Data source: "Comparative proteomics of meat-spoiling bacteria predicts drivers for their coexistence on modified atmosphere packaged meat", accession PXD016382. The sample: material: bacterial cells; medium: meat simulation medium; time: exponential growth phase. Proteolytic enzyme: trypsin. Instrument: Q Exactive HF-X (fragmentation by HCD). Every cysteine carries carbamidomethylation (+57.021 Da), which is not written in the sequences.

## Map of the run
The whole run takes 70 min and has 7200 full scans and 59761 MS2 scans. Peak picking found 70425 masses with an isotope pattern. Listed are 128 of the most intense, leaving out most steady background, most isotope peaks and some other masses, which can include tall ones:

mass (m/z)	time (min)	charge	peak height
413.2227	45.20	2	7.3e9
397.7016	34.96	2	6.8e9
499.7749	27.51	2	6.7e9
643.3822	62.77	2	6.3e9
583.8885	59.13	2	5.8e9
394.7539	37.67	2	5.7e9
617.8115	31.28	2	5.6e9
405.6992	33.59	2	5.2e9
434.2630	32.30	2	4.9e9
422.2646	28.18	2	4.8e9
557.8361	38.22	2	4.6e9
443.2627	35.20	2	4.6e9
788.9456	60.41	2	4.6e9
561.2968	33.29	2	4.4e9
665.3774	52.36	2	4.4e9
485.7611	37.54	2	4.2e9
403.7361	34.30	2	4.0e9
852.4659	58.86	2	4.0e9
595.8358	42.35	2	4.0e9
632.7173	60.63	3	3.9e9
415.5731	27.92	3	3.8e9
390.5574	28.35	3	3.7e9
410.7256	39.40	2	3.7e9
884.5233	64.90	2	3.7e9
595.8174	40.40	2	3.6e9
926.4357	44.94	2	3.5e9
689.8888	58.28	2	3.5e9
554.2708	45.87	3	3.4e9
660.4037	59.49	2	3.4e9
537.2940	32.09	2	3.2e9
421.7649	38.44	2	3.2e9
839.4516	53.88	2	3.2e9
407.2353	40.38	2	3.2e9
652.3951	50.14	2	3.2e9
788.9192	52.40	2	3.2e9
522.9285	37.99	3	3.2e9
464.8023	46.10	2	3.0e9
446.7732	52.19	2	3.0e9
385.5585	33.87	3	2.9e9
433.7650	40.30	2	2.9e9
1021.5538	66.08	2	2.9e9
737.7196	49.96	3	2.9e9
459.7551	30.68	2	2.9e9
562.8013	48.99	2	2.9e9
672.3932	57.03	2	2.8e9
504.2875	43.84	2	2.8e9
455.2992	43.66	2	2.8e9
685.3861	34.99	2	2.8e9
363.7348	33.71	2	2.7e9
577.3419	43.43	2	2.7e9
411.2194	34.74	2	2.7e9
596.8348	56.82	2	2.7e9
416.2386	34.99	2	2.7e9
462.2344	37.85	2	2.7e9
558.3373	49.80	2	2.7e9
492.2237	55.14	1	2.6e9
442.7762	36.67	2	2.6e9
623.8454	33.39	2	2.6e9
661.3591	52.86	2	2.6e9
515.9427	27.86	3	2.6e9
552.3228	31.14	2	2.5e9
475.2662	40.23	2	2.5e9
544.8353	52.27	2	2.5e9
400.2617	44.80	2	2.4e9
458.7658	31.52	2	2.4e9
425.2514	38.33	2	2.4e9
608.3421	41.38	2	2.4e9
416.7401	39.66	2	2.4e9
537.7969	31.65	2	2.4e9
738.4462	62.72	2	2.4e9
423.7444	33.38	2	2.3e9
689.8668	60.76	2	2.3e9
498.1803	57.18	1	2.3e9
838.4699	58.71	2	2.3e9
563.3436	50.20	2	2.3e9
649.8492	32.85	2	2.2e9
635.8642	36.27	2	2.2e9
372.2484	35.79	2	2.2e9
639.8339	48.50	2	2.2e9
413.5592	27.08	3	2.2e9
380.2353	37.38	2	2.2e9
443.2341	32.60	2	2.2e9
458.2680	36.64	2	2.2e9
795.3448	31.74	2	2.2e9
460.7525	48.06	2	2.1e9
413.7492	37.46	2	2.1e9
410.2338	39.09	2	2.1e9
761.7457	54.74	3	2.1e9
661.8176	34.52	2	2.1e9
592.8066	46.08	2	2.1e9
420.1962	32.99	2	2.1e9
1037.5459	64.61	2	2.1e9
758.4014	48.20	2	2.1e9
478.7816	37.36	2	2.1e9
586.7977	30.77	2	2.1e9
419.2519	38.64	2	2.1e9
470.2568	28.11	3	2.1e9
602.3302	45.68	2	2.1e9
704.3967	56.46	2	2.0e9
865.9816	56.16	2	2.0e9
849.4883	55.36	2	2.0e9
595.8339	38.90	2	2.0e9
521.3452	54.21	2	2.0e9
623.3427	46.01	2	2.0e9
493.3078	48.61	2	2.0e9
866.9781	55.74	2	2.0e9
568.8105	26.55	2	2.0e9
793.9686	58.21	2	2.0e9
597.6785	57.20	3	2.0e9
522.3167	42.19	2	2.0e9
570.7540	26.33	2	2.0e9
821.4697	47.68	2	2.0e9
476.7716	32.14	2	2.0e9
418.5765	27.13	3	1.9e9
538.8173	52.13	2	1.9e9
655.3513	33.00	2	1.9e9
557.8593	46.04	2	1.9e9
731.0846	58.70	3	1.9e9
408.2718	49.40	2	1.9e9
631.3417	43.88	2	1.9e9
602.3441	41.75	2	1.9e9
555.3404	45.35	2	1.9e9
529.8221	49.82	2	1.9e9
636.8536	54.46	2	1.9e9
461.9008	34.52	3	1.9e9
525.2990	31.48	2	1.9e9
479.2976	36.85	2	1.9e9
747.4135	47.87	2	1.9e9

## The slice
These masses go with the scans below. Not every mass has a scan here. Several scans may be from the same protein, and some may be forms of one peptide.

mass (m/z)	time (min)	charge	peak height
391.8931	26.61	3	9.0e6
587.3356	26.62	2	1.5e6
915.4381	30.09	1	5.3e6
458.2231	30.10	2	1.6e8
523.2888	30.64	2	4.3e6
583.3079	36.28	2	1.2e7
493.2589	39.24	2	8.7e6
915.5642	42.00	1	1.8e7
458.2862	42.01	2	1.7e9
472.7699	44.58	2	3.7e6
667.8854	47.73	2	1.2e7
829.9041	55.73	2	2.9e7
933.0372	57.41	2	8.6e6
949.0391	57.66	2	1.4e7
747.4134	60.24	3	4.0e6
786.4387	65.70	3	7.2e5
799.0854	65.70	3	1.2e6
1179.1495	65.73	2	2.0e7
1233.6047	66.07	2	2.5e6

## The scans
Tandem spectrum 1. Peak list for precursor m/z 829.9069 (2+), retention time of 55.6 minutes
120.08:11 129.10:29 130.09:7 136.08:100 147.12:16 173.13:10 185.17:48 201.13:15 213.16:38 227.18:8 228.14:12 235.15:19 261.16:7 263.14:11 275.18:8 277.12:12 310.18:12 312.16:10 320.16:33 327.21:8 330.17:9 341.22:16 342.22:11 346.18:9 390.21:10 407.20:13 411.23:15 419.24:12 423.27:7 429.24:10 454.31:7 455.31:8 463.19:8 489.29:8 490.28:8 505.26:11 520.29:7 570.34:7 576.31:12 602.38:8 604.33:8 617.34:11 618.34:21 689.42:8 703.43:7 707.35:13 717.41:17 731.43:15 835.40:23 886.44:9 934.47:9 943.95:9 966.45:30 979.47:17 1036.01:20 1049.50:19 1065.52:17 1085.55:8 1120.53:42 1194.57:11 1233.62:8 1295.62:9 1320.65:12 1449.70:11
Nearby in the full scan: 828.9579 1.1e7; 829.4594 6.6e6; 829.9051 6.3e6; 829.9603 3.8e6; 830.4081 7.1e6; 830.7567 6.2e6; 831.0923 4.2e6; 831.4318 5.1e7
Peak identities: {"136.08": "imm. Y", "966.45": "y9", "129.10": "y1-H2O", "835.40": "y8", "1065.52": "y10", "147.12": "y1", "201.13": "b2", "707.35": "y7", "576.31": "y6", "1194.57": "y11", "505.26": "y5", "173.13": "a2", "312.16": "internal-TEV-H2O", "346.18": "b3-H2O", "330.17": "internal-TEV", "1295.62": "y12", "275.18": "y3", "130.09": "y1-NH3"}
Rank 1: ISYTEVMQMATEGAK
Reliability: firm
Protein: Aspartokinase (CNY62_12435, A0A1D2LWU8)

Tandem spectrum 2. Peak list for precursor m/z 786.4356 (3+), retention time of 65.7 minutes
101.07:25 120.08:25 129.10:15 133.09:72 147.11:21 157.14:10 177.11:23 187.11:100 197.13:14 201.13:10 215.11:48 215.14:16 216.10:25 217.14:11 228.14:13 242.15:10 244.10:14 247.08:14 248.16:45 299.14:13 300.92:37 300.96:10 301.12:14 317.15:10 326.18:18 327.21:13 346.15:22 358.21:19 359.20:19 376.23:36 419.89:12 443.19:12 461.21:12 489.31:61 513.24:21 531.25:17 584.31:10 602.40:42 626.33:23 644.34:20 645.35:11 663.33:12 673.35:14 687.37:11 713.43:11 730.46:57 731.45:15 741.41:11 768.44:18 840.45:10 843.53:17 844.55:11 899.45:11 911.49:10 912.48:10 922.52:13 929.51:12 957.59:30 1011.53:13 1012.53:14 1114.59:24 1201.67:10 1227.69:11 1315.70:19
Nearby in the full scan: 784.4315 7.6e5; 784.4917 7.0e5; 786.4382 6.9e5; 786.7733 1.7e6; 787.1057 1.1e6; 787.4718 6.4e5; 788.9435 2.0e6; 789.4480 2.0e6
Peak identities: {"187.11": "a2", "489.31": "y4", "730.46": "y6", "215.11": "b2", "248.16": "y2", "602.40": "y5", "376.23": "y3", "957.59": "y8", "101.07": "imm. Q", "216.10": "internal-SQ", "626.33": "b6-H2O", "513.24": "b5-H2O", "147.11": "y1", "644.34": "b6", "358.21": "y3-H2O", "359.20": "y3-NH3", "1315.70": "y11", "531.25": "b5", "215.14": "internal-TI", "129.10": "y1-H2O", "244.10": "internal-NE", "197.13": "internal-TI-H2O", "299.14": "internal-SQT-H2O", "228.14": "internal-NI", "929.51": "b9", "713.43": "y6-NH3", "741.41": "y13-H2O²⁺", "912.48": "b9-NH3", "317.15": "internal-SQT", "242.15": "internal-IQ", "911.49": "b9-H2O"}
Rank 1: DVSQTILTALDNENIQILQTK
Reliability: firm
Protein: Aspartokinase (CNY62_12435, A0A1D2LWU8)

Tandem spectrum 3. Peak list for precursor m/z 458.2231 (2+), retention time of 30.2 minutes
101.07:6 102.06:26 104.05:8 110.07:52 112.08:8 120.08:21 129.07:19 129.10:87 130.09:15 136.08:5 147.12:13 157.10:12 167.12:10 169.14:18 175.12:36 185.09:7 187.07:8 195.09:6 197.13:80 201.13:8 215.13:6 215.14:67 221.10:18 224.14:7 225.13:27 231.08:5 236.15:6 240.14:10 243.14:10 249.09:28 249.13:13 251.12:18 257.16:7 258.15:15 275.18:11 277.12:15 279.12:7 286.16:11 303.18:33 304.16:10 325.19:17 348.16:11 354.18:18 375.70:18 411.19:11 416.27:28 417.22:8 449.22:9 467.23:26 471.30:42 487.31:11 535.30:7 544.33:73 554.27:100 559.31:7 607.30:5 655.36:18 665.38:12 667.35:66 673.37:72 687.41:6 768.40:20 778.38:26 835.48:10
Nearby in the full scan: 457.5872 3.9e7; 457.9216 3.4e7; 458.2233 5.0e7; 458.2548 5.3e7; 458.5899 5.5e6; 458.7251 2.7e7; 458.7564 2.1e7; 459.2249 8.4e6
Peak identities: {"554.27": "y4", "667.35": "y5", "175.12": "y1", "249.09": "b2", "102.06": "imm. E", "467.23": "y3", "768.40": "y6", "375.70": "y6-H2O²⁺", "221.10": "a2", "286.16": "y2-H2O", "304.16": "y2", "449.22": "precursor-H2O²⁺", "104.05": "imm. M", "185.09": "b2-CH4SO", "136.08": "imm. Y", "231.08": "b2-H2O"}
Rank 1: M[Oxidation]TLSYER
Reliability: firm
Protein: Universal stress protein (BTBSAS_10282, A0A1D2JZV5)

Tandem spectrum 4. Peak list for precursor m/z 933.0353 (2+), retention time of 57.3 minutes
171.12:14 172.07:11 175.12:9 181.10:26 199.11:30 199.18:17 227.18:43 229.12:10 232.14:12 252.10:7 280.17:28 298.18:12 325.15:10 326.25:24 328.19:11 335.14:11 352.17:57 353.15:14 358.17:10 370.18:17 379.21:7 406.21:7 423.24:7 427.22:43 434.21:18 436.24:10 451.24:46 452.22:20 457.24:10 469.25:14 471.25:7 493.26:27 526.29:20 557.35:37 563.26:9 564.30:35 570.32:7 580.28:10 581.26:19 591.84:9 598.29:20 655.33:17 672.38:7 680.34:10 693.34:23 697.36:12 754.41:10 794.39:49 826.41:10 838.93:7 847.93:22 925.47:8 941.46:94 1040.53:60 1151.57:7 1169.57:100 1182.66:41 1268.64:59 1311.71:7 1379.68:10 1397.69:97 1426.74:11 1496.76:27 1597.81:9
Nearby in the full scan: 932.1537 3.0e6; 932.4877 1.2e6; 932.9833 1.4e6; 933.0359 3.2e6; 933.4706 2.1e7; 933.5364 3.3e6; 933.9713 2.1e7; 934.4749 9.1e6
Peak identities: {"227.18": "b2", "1182.66": "y11", "557.35": "y5", "326.25": "b3", "199.18": "a2", "1426.74": "y13", "175.12": "y1", "591.84": "y11²⁺", "672.38": "y6", "1311.71": "y12"}
Rank 1: LLVLDEPTAQLDPIATR
Reliability: firm
Protein: Cobalt ABC transporter ATP-binding protein (CNY62_07715, A0A1D2LWQ2)
Apparently also in the isolation window: GNPTVEVEVFTEAGGFGR, 2+, precursor 933.47. Ions: b2 172.07, y2 232.14, b4 370.18, y3 379.21, y4 436.24, b5 469.25, y5 493.26, y6 564.30, b6 598.29, y7 693.34, b7 697.36, y8 794.39, b8 826.41, b9 925.47, y9 941.46, y10 1040.53, y11 1169.57, y12 1268.64, y13 1397.69, y14 1496.76, y15 1597.81

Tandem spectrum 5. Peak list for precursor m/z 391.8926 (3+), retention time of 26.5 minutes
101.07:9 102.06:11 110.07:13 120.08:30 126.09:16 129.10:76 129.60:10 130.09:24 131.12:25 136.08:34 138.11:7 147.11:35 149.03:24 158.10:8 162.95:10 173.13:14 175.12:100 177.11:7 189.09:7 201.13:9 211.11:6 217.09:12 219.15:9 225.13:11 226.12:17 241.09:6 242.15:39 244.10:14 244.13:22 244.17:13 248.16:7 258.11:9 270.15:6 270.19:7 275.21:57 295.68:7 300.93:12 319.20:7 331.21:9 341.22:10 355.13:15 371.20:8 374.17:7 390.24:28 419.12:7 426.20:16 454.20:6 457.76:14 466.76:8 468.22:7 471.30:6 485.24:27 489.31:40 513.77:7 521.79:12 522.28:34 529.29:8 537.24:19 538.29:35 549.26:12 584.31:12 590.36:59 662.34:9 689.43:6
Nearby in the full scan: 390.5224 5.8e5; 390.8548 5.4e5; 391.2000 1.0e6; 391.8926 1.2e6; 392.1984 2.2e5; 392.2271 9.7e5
Peak identities: {"129.10": "y1-H2O", "590.36": "y5", "275.21": "y2", "489.31": "y4", "242.15": "b2", "147.11": "y1", "522.28": "y9-NH3²⁺", "390.24": "y3", "485.24": "b4", "130.09": "y1-NH3", "457.76": "y8-H2O²⁺", "521.79": "y9-H2O²⁺", "584.31": "b5", "102.06": "imm. E", "225.13": "b2-NH3", "129.60": "y2-NH3²⁺", "101.07": "imm. Q", "371.20": "b3", "466.76": "y8²⁺", "295.68": "y5²⁺", "468.22": "b4-NH3", "138.11": "y2²⁺", "471.30": "y4-H2O", "689.43": "y6"}
Rank 1: LQENVTVDKK
Reliability: firm
Protein: Cobalt ABC transporter ATP-binding protein (CNY62_07715, A0A1D2LWQ2)

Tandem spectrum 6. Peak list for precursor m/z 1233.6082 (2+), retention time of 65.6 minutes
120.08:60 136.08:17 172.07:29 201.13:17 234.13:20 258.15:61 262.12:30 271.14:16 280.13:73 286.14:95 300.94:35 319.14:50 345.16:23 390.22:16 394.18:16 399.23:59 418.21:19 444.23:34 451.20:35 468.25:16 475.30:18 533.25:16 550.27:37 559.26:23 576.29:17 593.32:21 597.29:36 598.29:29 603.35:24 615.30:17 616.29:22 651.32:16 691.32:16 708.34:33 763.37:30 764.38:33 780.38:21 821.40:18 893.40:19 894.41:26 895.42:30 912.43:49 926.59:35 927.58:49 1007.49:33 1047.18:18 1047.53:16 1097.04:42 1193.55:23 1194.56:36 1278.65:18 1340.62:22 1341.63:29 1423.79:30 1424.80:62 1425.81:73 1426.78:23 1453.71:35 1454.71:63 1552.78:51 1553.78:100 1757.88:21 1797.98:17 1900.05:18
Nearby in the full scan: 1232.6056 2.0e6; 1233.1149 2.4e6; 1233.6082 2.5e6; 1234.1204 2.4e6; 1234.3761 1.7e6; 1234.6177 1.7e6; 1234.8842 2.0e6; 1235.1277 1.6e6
Peak identities: no ion series assigned
Rank 1: none found

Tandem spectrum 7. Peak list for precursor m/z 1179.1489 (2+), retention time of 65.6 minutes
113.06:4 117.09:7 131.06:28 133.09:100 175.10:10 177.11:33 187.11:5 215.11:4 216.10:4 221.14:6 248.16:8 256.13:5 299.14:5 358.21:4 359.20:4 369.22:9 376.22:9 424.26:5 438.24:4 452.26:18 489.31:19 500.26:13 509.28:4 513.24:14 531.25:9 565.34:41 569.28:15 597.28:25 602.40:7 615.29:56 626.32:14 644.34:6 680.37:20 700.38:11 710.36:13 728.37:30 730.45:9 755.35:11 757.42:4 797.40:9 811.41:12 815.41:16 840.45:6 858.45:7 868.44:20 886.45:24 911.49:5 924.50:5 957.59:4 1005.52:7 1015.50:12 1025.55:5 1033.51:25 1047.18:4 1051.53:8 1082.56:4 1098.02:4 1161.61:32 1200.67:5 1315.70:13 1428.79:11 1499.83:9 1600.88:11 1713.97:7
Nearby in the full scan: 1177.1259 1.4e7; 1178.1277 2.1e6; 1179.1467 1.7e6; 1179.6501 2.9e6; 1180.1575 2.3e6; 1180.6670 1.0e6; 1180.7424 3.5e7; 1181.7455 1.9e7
Same neutral mass as scan 2, at another charge and at about the same time. Recurring here: scan 2's b6, y2, y3, y4, y5, y6, y8 and y11.
Peak identities: {"489.31": "y4", "513.24": "b5-H2O", "626.32": "b6-H2O", "1315.70": "y11", "1428.79": "y12", "1600.88": "y14", "1499.83": "y13", "730.45": "y6", "376.22": "y3", "531.25": "b5", "248.16": "y2", "602.40": "y5", "1713.97": "y15", "644.34": "b6", "840.45": "b8-H2O", "1200.67": "y10", "911.49": "b9-H2O", "187.11": "a2", "957.59": "y8", "358.21": "y3-H2O", "215.11": "b2", "359.20": "y3-NH3", "757.42": "b7"}
Rank 1: DVSQTILTALDNENIQILQTK
Reliability: firm
Protein: Aspartokinase (CNY62_12435, A0A1D2LWU8)

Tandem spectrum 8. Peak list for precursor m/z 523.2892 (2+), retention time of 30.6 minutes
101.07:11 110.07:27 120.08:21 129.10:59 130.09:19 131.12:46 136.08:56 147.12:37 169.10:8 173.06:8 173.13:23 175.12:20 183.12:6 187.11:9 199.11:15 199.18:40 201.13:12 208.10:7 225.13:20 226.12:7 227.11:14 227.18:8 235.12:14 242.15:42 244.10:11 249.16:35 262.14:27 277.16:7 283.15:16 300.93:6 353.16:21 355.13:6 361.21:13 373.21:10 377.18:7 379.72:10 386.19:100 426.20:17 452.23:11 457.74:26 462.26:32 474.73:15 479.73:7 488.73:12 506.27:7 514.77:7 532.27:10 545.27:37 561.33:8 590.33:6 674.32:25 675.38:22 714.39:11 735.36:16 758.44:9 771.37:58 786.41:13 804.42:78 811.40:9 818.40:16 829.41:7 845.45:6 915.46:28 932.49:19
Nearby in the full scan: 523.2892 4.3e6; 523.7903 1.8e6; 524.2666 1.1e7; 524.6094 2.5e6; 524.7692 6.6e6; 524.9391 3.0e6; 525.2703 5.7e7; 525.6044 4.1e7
Against scan 5, this peptide measures about 128.09 Da lighter. Shared peaks include scan 5's b2 and y1. Moved by the same mass: that scan's y3 to 262.14 (y2 here), y4 to 361.21 (y3 here), y5 to 462.26 (y4 here), y6 to 561.33 (y5 here).
Peak identities: {"804.42": "y7", "129.10": "y1-H2O", "242.15": "b2", "147.12": "y1", "462.26": "y4", "915.46": "y8-NH3", "262.14": "y2", "457.74": "y8-H2O²⁺", "675.38": "y6", "225.13": "b2-NH3", "130.09": "y1-NH3", "932.49": "y8", "361.21": "y3", "786.41": "y7-H2O", "101.07": "imm. Q", "561.33": "y5", "514.77": "precursor-NH3²⁺"}
Rank 1: LQENVTVDK
Reliability: firm
Protein: Cobalt ABC transporter ATP-binding protein (CNY62_07715, A0A1D2LWQ2)

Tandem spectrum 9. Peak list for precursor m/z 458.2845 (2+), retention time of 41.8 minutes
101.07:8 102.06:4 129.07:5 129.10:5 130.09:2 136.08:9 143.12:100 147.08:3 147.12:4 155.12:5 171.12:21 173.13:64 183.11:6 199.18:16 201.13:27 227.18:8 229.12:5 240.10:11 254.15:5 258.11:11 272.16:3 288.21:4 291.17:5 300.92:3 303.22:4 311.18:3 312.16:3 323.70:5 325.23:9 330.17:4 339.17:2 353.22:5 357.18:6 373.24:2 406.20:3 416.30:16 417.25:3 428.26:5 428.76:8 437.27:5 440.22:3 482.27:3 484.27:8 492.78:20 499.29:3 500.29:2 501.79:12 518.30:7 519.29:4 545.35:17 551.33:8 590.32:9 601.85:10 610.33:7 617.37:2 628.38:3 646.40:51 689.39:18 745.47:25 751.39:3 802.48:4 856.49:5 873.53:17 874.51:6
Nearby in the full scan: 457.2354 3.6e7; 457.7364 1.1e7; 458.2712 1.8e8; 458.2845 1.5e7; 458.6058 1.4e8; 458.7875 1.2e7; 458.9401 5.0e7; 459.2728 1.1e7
Peak identities: {"689.39": "y7", "199.18": "a2", "590.32": "y6", "227.18": "b2", "291.17": "y3", "129.10": "y1-H2O", "519.29": "y5", "147.12": "y1", "802.48": "y8", "406.20": "y4", "130.09": "y1-NH3"}
Rank 1: ILVAIDGSK
Reliability: good
Protein: Universal stress protein (BTBSAS_10282, A0A1D2JZV5)
Apparently also in the isolation window: GLTVEQVTELRK, 3+, precursor 458.27. Ions: b2 171.12, b3 272.16, y2 303.22, y3 416.30, y4 545.35, y5 646.40, y6 745.47, y7 873.53

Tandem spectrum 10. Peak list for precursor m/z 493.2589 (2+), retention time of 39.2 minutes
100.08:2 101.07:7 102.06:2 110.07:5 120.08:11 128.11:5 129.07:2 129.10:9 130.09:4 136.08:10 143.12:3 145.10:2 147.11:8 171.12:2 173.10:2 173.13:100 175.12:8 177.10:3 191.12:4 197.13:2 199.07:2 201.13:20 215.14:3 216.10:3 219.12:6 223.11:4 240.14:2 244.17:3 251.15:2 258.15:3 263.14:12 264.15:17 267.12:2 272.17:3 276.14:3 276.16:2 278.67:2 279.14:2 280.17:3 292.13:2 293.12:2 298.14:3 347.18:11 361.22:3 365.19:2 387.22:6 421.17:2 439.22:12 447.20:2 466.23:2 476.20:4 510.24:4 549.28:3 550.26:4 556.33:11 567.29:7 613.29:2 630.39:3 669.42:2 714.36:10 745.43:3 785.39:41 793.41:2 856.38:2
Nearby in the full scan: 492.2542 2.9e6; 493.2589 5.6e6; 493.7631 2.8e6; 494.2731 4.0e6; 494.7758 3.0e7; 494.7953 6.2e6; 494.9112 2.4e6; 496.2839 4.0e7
Peak identities: {"173.13": "a2", "785.39": "y6", "201.13": "b2", "439.22": "y3", "347.18": "internal-AFQ", "120.08": "imm. F", "714.36": "y5", "136.08": "imm. Y", "129.10": "y1-H2O", "147.11": "y1", "567.29": "y4", "101.07": "imm. Q", "219.12": "internal-AF", "130.09": "y1-NH3", "550.26": "y4-NH3", "191.12": "internal-AF-CO", "258.15": "y2-H2O", "276.14": "internal-FQ", "244.17": "a3", "272.17": "b3", "549.28": "y4-H2O", "292.13": "internal-QY", "276.16": "y2", "102.06": "imm. E", "293.12": "internal-YE"}
Rank 1: SIAFQYEK
Reliability: firm
Protein: Cobalt ABC transporter ATP-binding protein (CNY62_07715, A0A1D2LWQ2)

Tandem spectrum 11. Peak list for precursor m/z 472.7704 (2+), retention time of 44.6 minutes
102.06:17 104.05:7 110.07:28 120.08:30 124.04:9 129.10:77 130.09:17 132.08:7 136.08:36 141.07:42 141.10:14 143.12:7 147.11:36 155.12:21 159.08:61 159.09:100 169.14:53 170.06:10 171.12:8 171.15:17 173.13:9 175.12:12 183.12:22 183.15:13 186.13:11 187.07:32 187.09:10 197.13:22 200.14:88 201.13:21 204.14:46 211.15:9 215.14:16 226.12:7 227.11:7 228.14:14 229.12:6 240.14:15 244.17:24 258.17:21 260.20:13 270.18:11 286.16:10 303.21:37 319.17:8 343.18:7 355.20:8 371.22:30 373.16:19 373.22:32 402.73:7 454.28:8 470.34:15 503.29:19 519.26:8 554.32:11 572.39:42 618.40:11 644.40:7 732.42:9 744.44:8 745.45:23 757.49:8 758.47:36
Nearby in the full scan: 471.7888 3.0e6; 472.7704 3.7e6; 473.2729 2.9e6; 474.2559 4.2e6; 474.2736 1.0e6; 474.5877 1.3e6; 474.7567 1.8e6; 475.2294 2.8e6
Peak identities: {"159.09": "imm. W", "129.10": "y1-H2O", "159.08": "a2", "204.14": "y2", "572.39": "y6", "303.21": "y3", "758.47": "y7", "147.11": "y1", "187.07": "b2", "371.22": "y7-NH3²⁺", "373.16": "b3", "130.09": "y1-NH3", "102.06": "imm. E", "186.13": "y2-H2O", "270.18": "internal-VGI", "343.18": "internal-WVG"}
Rank 1: GEWVGIVGK
Reliability: firm
Protein: Cobalt ABC transporter ATP-binding protein (CNY62_07715, A0A1D2LWQ2)

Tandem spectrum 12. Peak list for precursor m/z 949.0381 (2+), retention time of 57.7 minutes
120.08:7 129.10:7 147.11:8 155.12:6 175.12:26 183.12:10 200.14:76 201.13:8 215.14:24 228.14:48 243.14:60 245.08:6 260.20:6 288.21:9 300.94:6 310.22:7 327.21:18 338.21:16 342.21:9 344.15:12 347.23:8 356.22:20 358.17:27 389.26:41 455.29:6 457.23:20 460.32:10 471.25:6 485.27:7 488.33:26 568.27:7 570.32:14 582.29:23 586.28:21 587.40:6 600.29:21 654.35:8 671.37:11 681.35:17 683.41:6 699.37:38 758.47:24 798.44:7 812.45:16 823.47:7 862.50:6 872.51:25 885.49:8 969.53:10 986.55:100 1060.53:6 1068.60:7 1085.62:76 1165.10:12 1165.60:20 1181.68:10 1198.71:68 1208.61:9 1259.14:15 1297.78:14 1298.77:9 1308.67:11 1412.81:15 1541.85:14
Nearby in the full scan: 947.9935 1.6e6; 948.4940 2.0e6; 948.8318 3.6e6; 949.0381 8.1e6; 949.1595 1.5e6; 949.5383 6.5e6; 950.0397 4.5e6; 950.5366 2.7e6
Peak identities: {"986.55": "y9", "1085.62": "y10", "1198.71": "y11", "243.14": "b2", "389.26": "y3", "699.37": "b6", "358.17": "internal-IED", "488.33": "y4", "175.12": "y1", "872.51": "y8", "215.14": "a2", "758.47": "y7", "582.29": "b5-H2O", "600.29": "b5", "457.23": "internal-IEDV", "356.22": "b3", "327.21": "internal-LVN", "681.35": "b6-H2O", "338.21": "b3-H2O", "812.45": "b7", "1412.81": "y13", "1297.78": "y12", "1541.85": "y14", "344.15": "internal-EDV", "671.37": "a6", "969.53": "y9-NH3", "183.12": "internal-VT-H2O", "1181.68": "y11-NH3", "288.21": "y2", "201.13": "internal-VT", "1068.60": "y10-NH3", "485.27": "b4", "245.08": "internal-ED", "471.25": "internal-LIED", "587.40": "y5"}
Rank 1: ELIEDVLVNNGNVVTIR
Reliability: firm
Protein: Aspartokinase (CNY62_12435, A0A1D2LWU8)

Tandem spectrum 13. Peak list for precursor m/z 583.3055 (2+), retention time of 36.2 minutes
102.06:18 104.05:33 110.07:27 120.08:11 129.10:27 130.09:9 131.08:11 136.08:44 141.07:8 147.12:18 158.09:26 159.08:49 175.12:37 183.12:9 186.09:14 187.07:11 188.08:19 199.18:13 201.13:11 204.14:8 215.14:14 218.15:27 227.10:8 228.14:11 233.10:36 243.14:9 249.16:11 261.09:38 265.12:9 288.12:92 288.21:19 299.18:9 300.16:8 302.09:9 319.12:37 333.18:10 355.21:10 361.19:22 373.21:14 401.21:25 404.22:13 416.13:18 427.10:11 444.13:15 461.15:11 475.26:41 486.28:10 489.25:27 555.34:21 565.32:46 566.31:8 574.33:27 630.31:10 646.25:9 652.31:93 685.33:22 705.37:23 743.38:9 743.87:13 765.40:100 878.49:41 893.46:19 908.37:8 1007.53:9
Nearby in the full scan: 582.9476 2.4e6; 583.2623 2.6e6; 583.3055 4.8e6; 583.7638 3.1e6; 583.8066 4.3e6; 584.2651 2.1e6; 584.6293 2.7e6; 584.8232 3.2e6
Peak identities: {"765.40": "y6", "652.31": "y5", "288.12": "b3", "159.08": "b2", "136.08": "imm. Y", "878.49": "y7", "175.12": "y1", "489.25": "y4", "158.09": "y1-NH3", "401.21": "b4", "361.19": "y3", "102.06": "imm. E", "373.21": "a4", "215.14": "internal-EI-CO", "186.09": "internal-QG", "187.07": "internal-GE", "131.08": "a2", "243.14": "internal-EI", "1007.53": "y8", "300.16": "internal-GEI", "141.07": "b2-H2O"}
Rank 1: TGEILYQGER
Reliability: firm
Protein: Cobalt ABC transporter ATP-binding protein (CNY62_07715, A0A1D2LWQ2)

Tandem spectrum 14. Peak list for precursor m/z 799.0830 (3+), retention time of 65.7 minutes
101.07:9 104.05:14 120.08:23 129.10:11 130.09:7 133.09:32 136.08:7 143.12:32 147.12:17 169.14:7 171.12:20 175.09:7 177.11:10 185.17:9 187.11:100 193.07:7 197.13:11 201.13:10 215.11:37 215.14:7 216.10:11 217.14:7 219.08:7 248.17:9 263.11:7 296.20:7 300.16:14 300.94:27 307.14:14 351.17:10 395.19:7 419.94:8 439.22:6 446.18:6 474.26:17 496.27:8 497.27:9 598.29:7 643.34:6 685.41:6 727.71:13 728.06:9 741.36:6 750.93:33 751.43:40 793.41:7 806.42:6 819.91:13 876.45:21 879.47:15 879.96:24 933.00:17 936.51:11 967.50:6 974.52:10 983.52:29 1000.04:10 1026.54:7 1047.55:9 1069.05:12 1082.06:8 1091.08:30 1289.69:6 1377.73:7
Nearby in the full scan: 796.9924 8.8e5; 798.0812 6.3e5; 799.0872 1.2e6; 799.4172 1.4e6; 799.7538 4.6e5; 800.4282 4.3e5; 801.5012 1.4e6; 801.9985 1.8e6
Peak identities: {"187.11": "a2", "215.11": "b2", "1091.08": "y19²⁺", "983.52": "y17²⁺", "876.45": "y15²⁺", "147.12": "y1", "933.00": "y16²⁺", "300.16": "internal-ALD", "819.91": "y14²⁺", "727.71": "y19³⁺", "129.10": "y1-H2O", "974.52": "y17-H2O²⁺", "248.17": "y2", "101.07": "imm. Q", "1047.55": "y18²⁺", "1082.06": "y19-H2O²⁺", "793.41": "precursor-NH3³⁺", "130.09": "y1-NH3"}
Rank 1: DVSQTILTALDNENIQILQTK with a calcium ion in place of two protons (+37.947 Da) (unlocalised)
Reliability: tentative
Protein: Aspartokinase (CNY62_12435, A0A1D2LWU8), if the peptide is right

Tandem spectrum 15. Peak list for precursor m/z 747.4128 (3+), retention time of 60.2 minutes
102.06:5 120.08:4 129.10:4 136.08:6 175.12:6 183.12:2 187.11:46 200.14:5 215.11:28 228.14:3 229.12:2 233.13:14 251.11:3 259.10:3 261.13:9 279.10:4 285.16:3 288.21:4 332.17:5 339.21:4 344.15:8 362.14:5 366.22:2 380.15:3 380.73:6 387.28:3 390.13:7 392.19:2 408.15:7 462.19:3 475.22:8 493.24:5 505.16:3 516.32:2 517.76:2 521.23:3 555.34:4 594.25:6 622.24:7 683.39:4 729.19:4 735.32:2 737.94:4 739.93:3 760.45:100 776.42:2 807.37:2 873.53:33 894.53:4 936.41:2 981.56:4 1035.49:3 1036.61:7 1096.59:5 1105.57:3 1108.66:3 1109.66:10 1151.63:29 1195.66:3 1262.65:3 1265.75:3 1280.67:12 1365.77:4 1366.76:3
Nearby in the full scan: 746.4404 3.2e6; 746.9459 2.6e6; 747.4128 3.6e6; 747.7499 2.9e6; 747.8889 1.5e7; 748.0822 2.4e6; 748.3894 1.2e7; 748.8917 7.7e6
Peak identities: {"233.13": "a2", "261.13": "b2", "136.08": "imm. Y", "175.12": "y1", "1096.59": "y10", "332.17": "b3", "683.39": "y13²⁺", "1365.77": "y13", "894.53": "y8", "981.56": "y9", "288.21": "y2", "1195.66": "y11", "739.93": "y14²⁺"}
Rank 1: PYATDTLLGLVDSPHTALSLR
Reliability: good
Protein: Aspartokinase (CNY62_12435, A0A1D2LWU8)

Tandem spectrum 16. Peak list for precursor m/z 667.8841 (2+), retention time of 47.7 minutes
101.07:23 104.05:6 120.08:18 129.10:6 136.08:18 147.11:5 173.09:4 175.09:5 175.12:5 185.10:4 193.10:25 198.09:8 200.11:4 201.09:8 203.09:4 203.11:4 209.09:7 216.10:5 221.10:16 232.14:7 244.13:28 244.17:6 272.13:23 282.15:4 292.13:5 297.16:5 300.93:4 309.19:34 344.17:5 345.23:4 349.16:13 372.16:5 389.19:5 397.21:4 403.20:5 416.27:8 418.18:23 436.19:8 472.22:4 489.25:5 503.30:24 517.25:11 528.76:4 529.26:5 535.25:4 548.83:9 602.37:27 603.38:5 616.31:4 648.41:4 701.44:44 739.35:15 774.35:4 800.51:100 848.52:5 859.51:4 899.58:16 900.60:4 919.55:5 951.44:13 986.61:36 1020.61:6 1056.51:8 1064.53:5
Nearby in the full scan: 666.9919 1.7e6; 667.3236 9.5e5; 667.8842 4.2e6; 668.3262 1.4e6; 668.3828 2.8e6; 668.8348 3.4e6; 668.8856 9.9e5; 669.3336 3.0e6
Peak identities: {"800.51": "y8", "701.44": "y7", "986.61": "y10", "602.37": "y6", "193.10": "a2", "503.30": "y5", "418.18": "b4-H2O", "101.07": "imm. Q", "136.08": "imm. Y", "899.58": "y9", "221.10": "b2", "349.16": "b3", "517.25": "b5-H2O", "548.83": "y11-H2O²⁺", "436.19": "b4", "416.27": "y4", "198.09": "internal-QS-H2O", "232.14": "y2", "175.12": "y1", "292.13": "internal-YQ", "216.10": "internal-QS", "535.25": "b5", "345.23": "y3", "616.31": "b6-H2O", "203.09": "b2-H2O"}
Rank 1: GYQSVVVVSAIGR
Reliability: firm
Protein: Aspartokinase (CNY62_12435, A0A1D2LWU8)

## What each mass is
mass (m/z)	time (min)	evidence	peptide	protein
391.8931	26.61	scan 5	LQENVTVDKK	Cobalt ABC transporter ATP-binding protein (A0A1D2LWQ2)
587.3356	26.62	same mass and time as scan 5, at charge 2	LQENVTVDKK	Cobalt ABC transporter ATP-binding protein (A0A1D2LWQ2)
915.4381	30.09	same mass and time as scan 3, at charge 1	M[Oxidation]TLSYER	Universal stress protein (A0A1D2JZV5)
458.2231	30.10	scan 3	M[Oxidation]TLSYER	Universal stress protein (A0A1D2JZV5)
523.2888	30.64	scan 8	LQENVTVDK	Cobalt ABC transporter ATP-binding protein (A0A1D2LWQ2)
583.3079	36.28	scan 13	TGEILYQGER	Cobalt ABC transporter ATP-binding protein (A0A1D2LWQ2)
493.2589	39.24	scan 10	SIAFQYEK	Cobalt ABC transporter ATP-binding protein (A0A1D2LWQ2)
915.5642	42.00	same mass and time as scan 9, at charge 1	ILVAIDGSK	Universal stress protein (A0A1D2JZV5)
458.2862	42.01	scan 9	ILVAIDGSK	Universal stress protein (A0A1D2JZV5)
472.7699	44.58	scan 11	GEWVGIVGK	Cobalt ABC transporter ATP-binding protein (A0A1D2LWQ2)
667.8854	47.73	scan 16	GYQSVVVVSAIGR	Aspartokinase (A0A1D2LWU8)
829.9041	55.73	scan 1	ISYTEVMQMATEGAK	Aspartokinase (A0A1D2LWU8)
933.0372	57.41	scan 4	LLVLDEPTAQLDPIATR	Cobalt ABC transporter ATP-binding protein (A0A1D2LWQ2)
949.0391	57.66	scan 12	ELIEDVLVNNGNVVTIR	Aspartokinase (A0A1D2LWU8)
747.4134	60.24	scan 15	PYATDTLLGLVDSPHTALSLR	Aspartokinase (A0A1D2LWU8)
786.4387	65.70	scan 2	DVSQTILTALDNENIQILQTK	Aspartokinase (A0A1D2LWU8)
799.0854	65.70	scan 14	DVSQTILTALDNENIQILQTK with a calcium ion in place of two protons (+37.947 Da) (unlocalised) (only a guess)	Aspartokinase (A0A1D2LWU8), if the peptide is right
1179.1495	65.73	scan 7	DVSQTILTALDNENIQILQTK	Aspartokinase (A0A1D2LWU8)
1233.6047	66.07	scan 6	not assigned	-

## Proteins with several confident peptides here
- Scans 1, 2, 7, 12, 15 and 16: 5 peptides of Aspartokinase (CNY62_12435, A0A1D2LWU8). These scans cover residues 33-45, 49-69, 201-215, 320-336 and 354-374 of its 404 residues. Scan 14 may belong here too.
- Scans 3 and 9: 2 peptides of Universal stress protein (BTBSAS_10282, A0A1D2JZV5). These scans cover residues 1-16 of its 153 residues.
- Scans 4, 5, 8, 10, 11 and 13: 6 peptides of Cobalt ABC transporter ATP-binding protein (CNY62_07715, A0A1D2LWQ2). These scans cover residues 63-72, 163-179, 273-282, 297-304 and 320-328 of its 551 residues.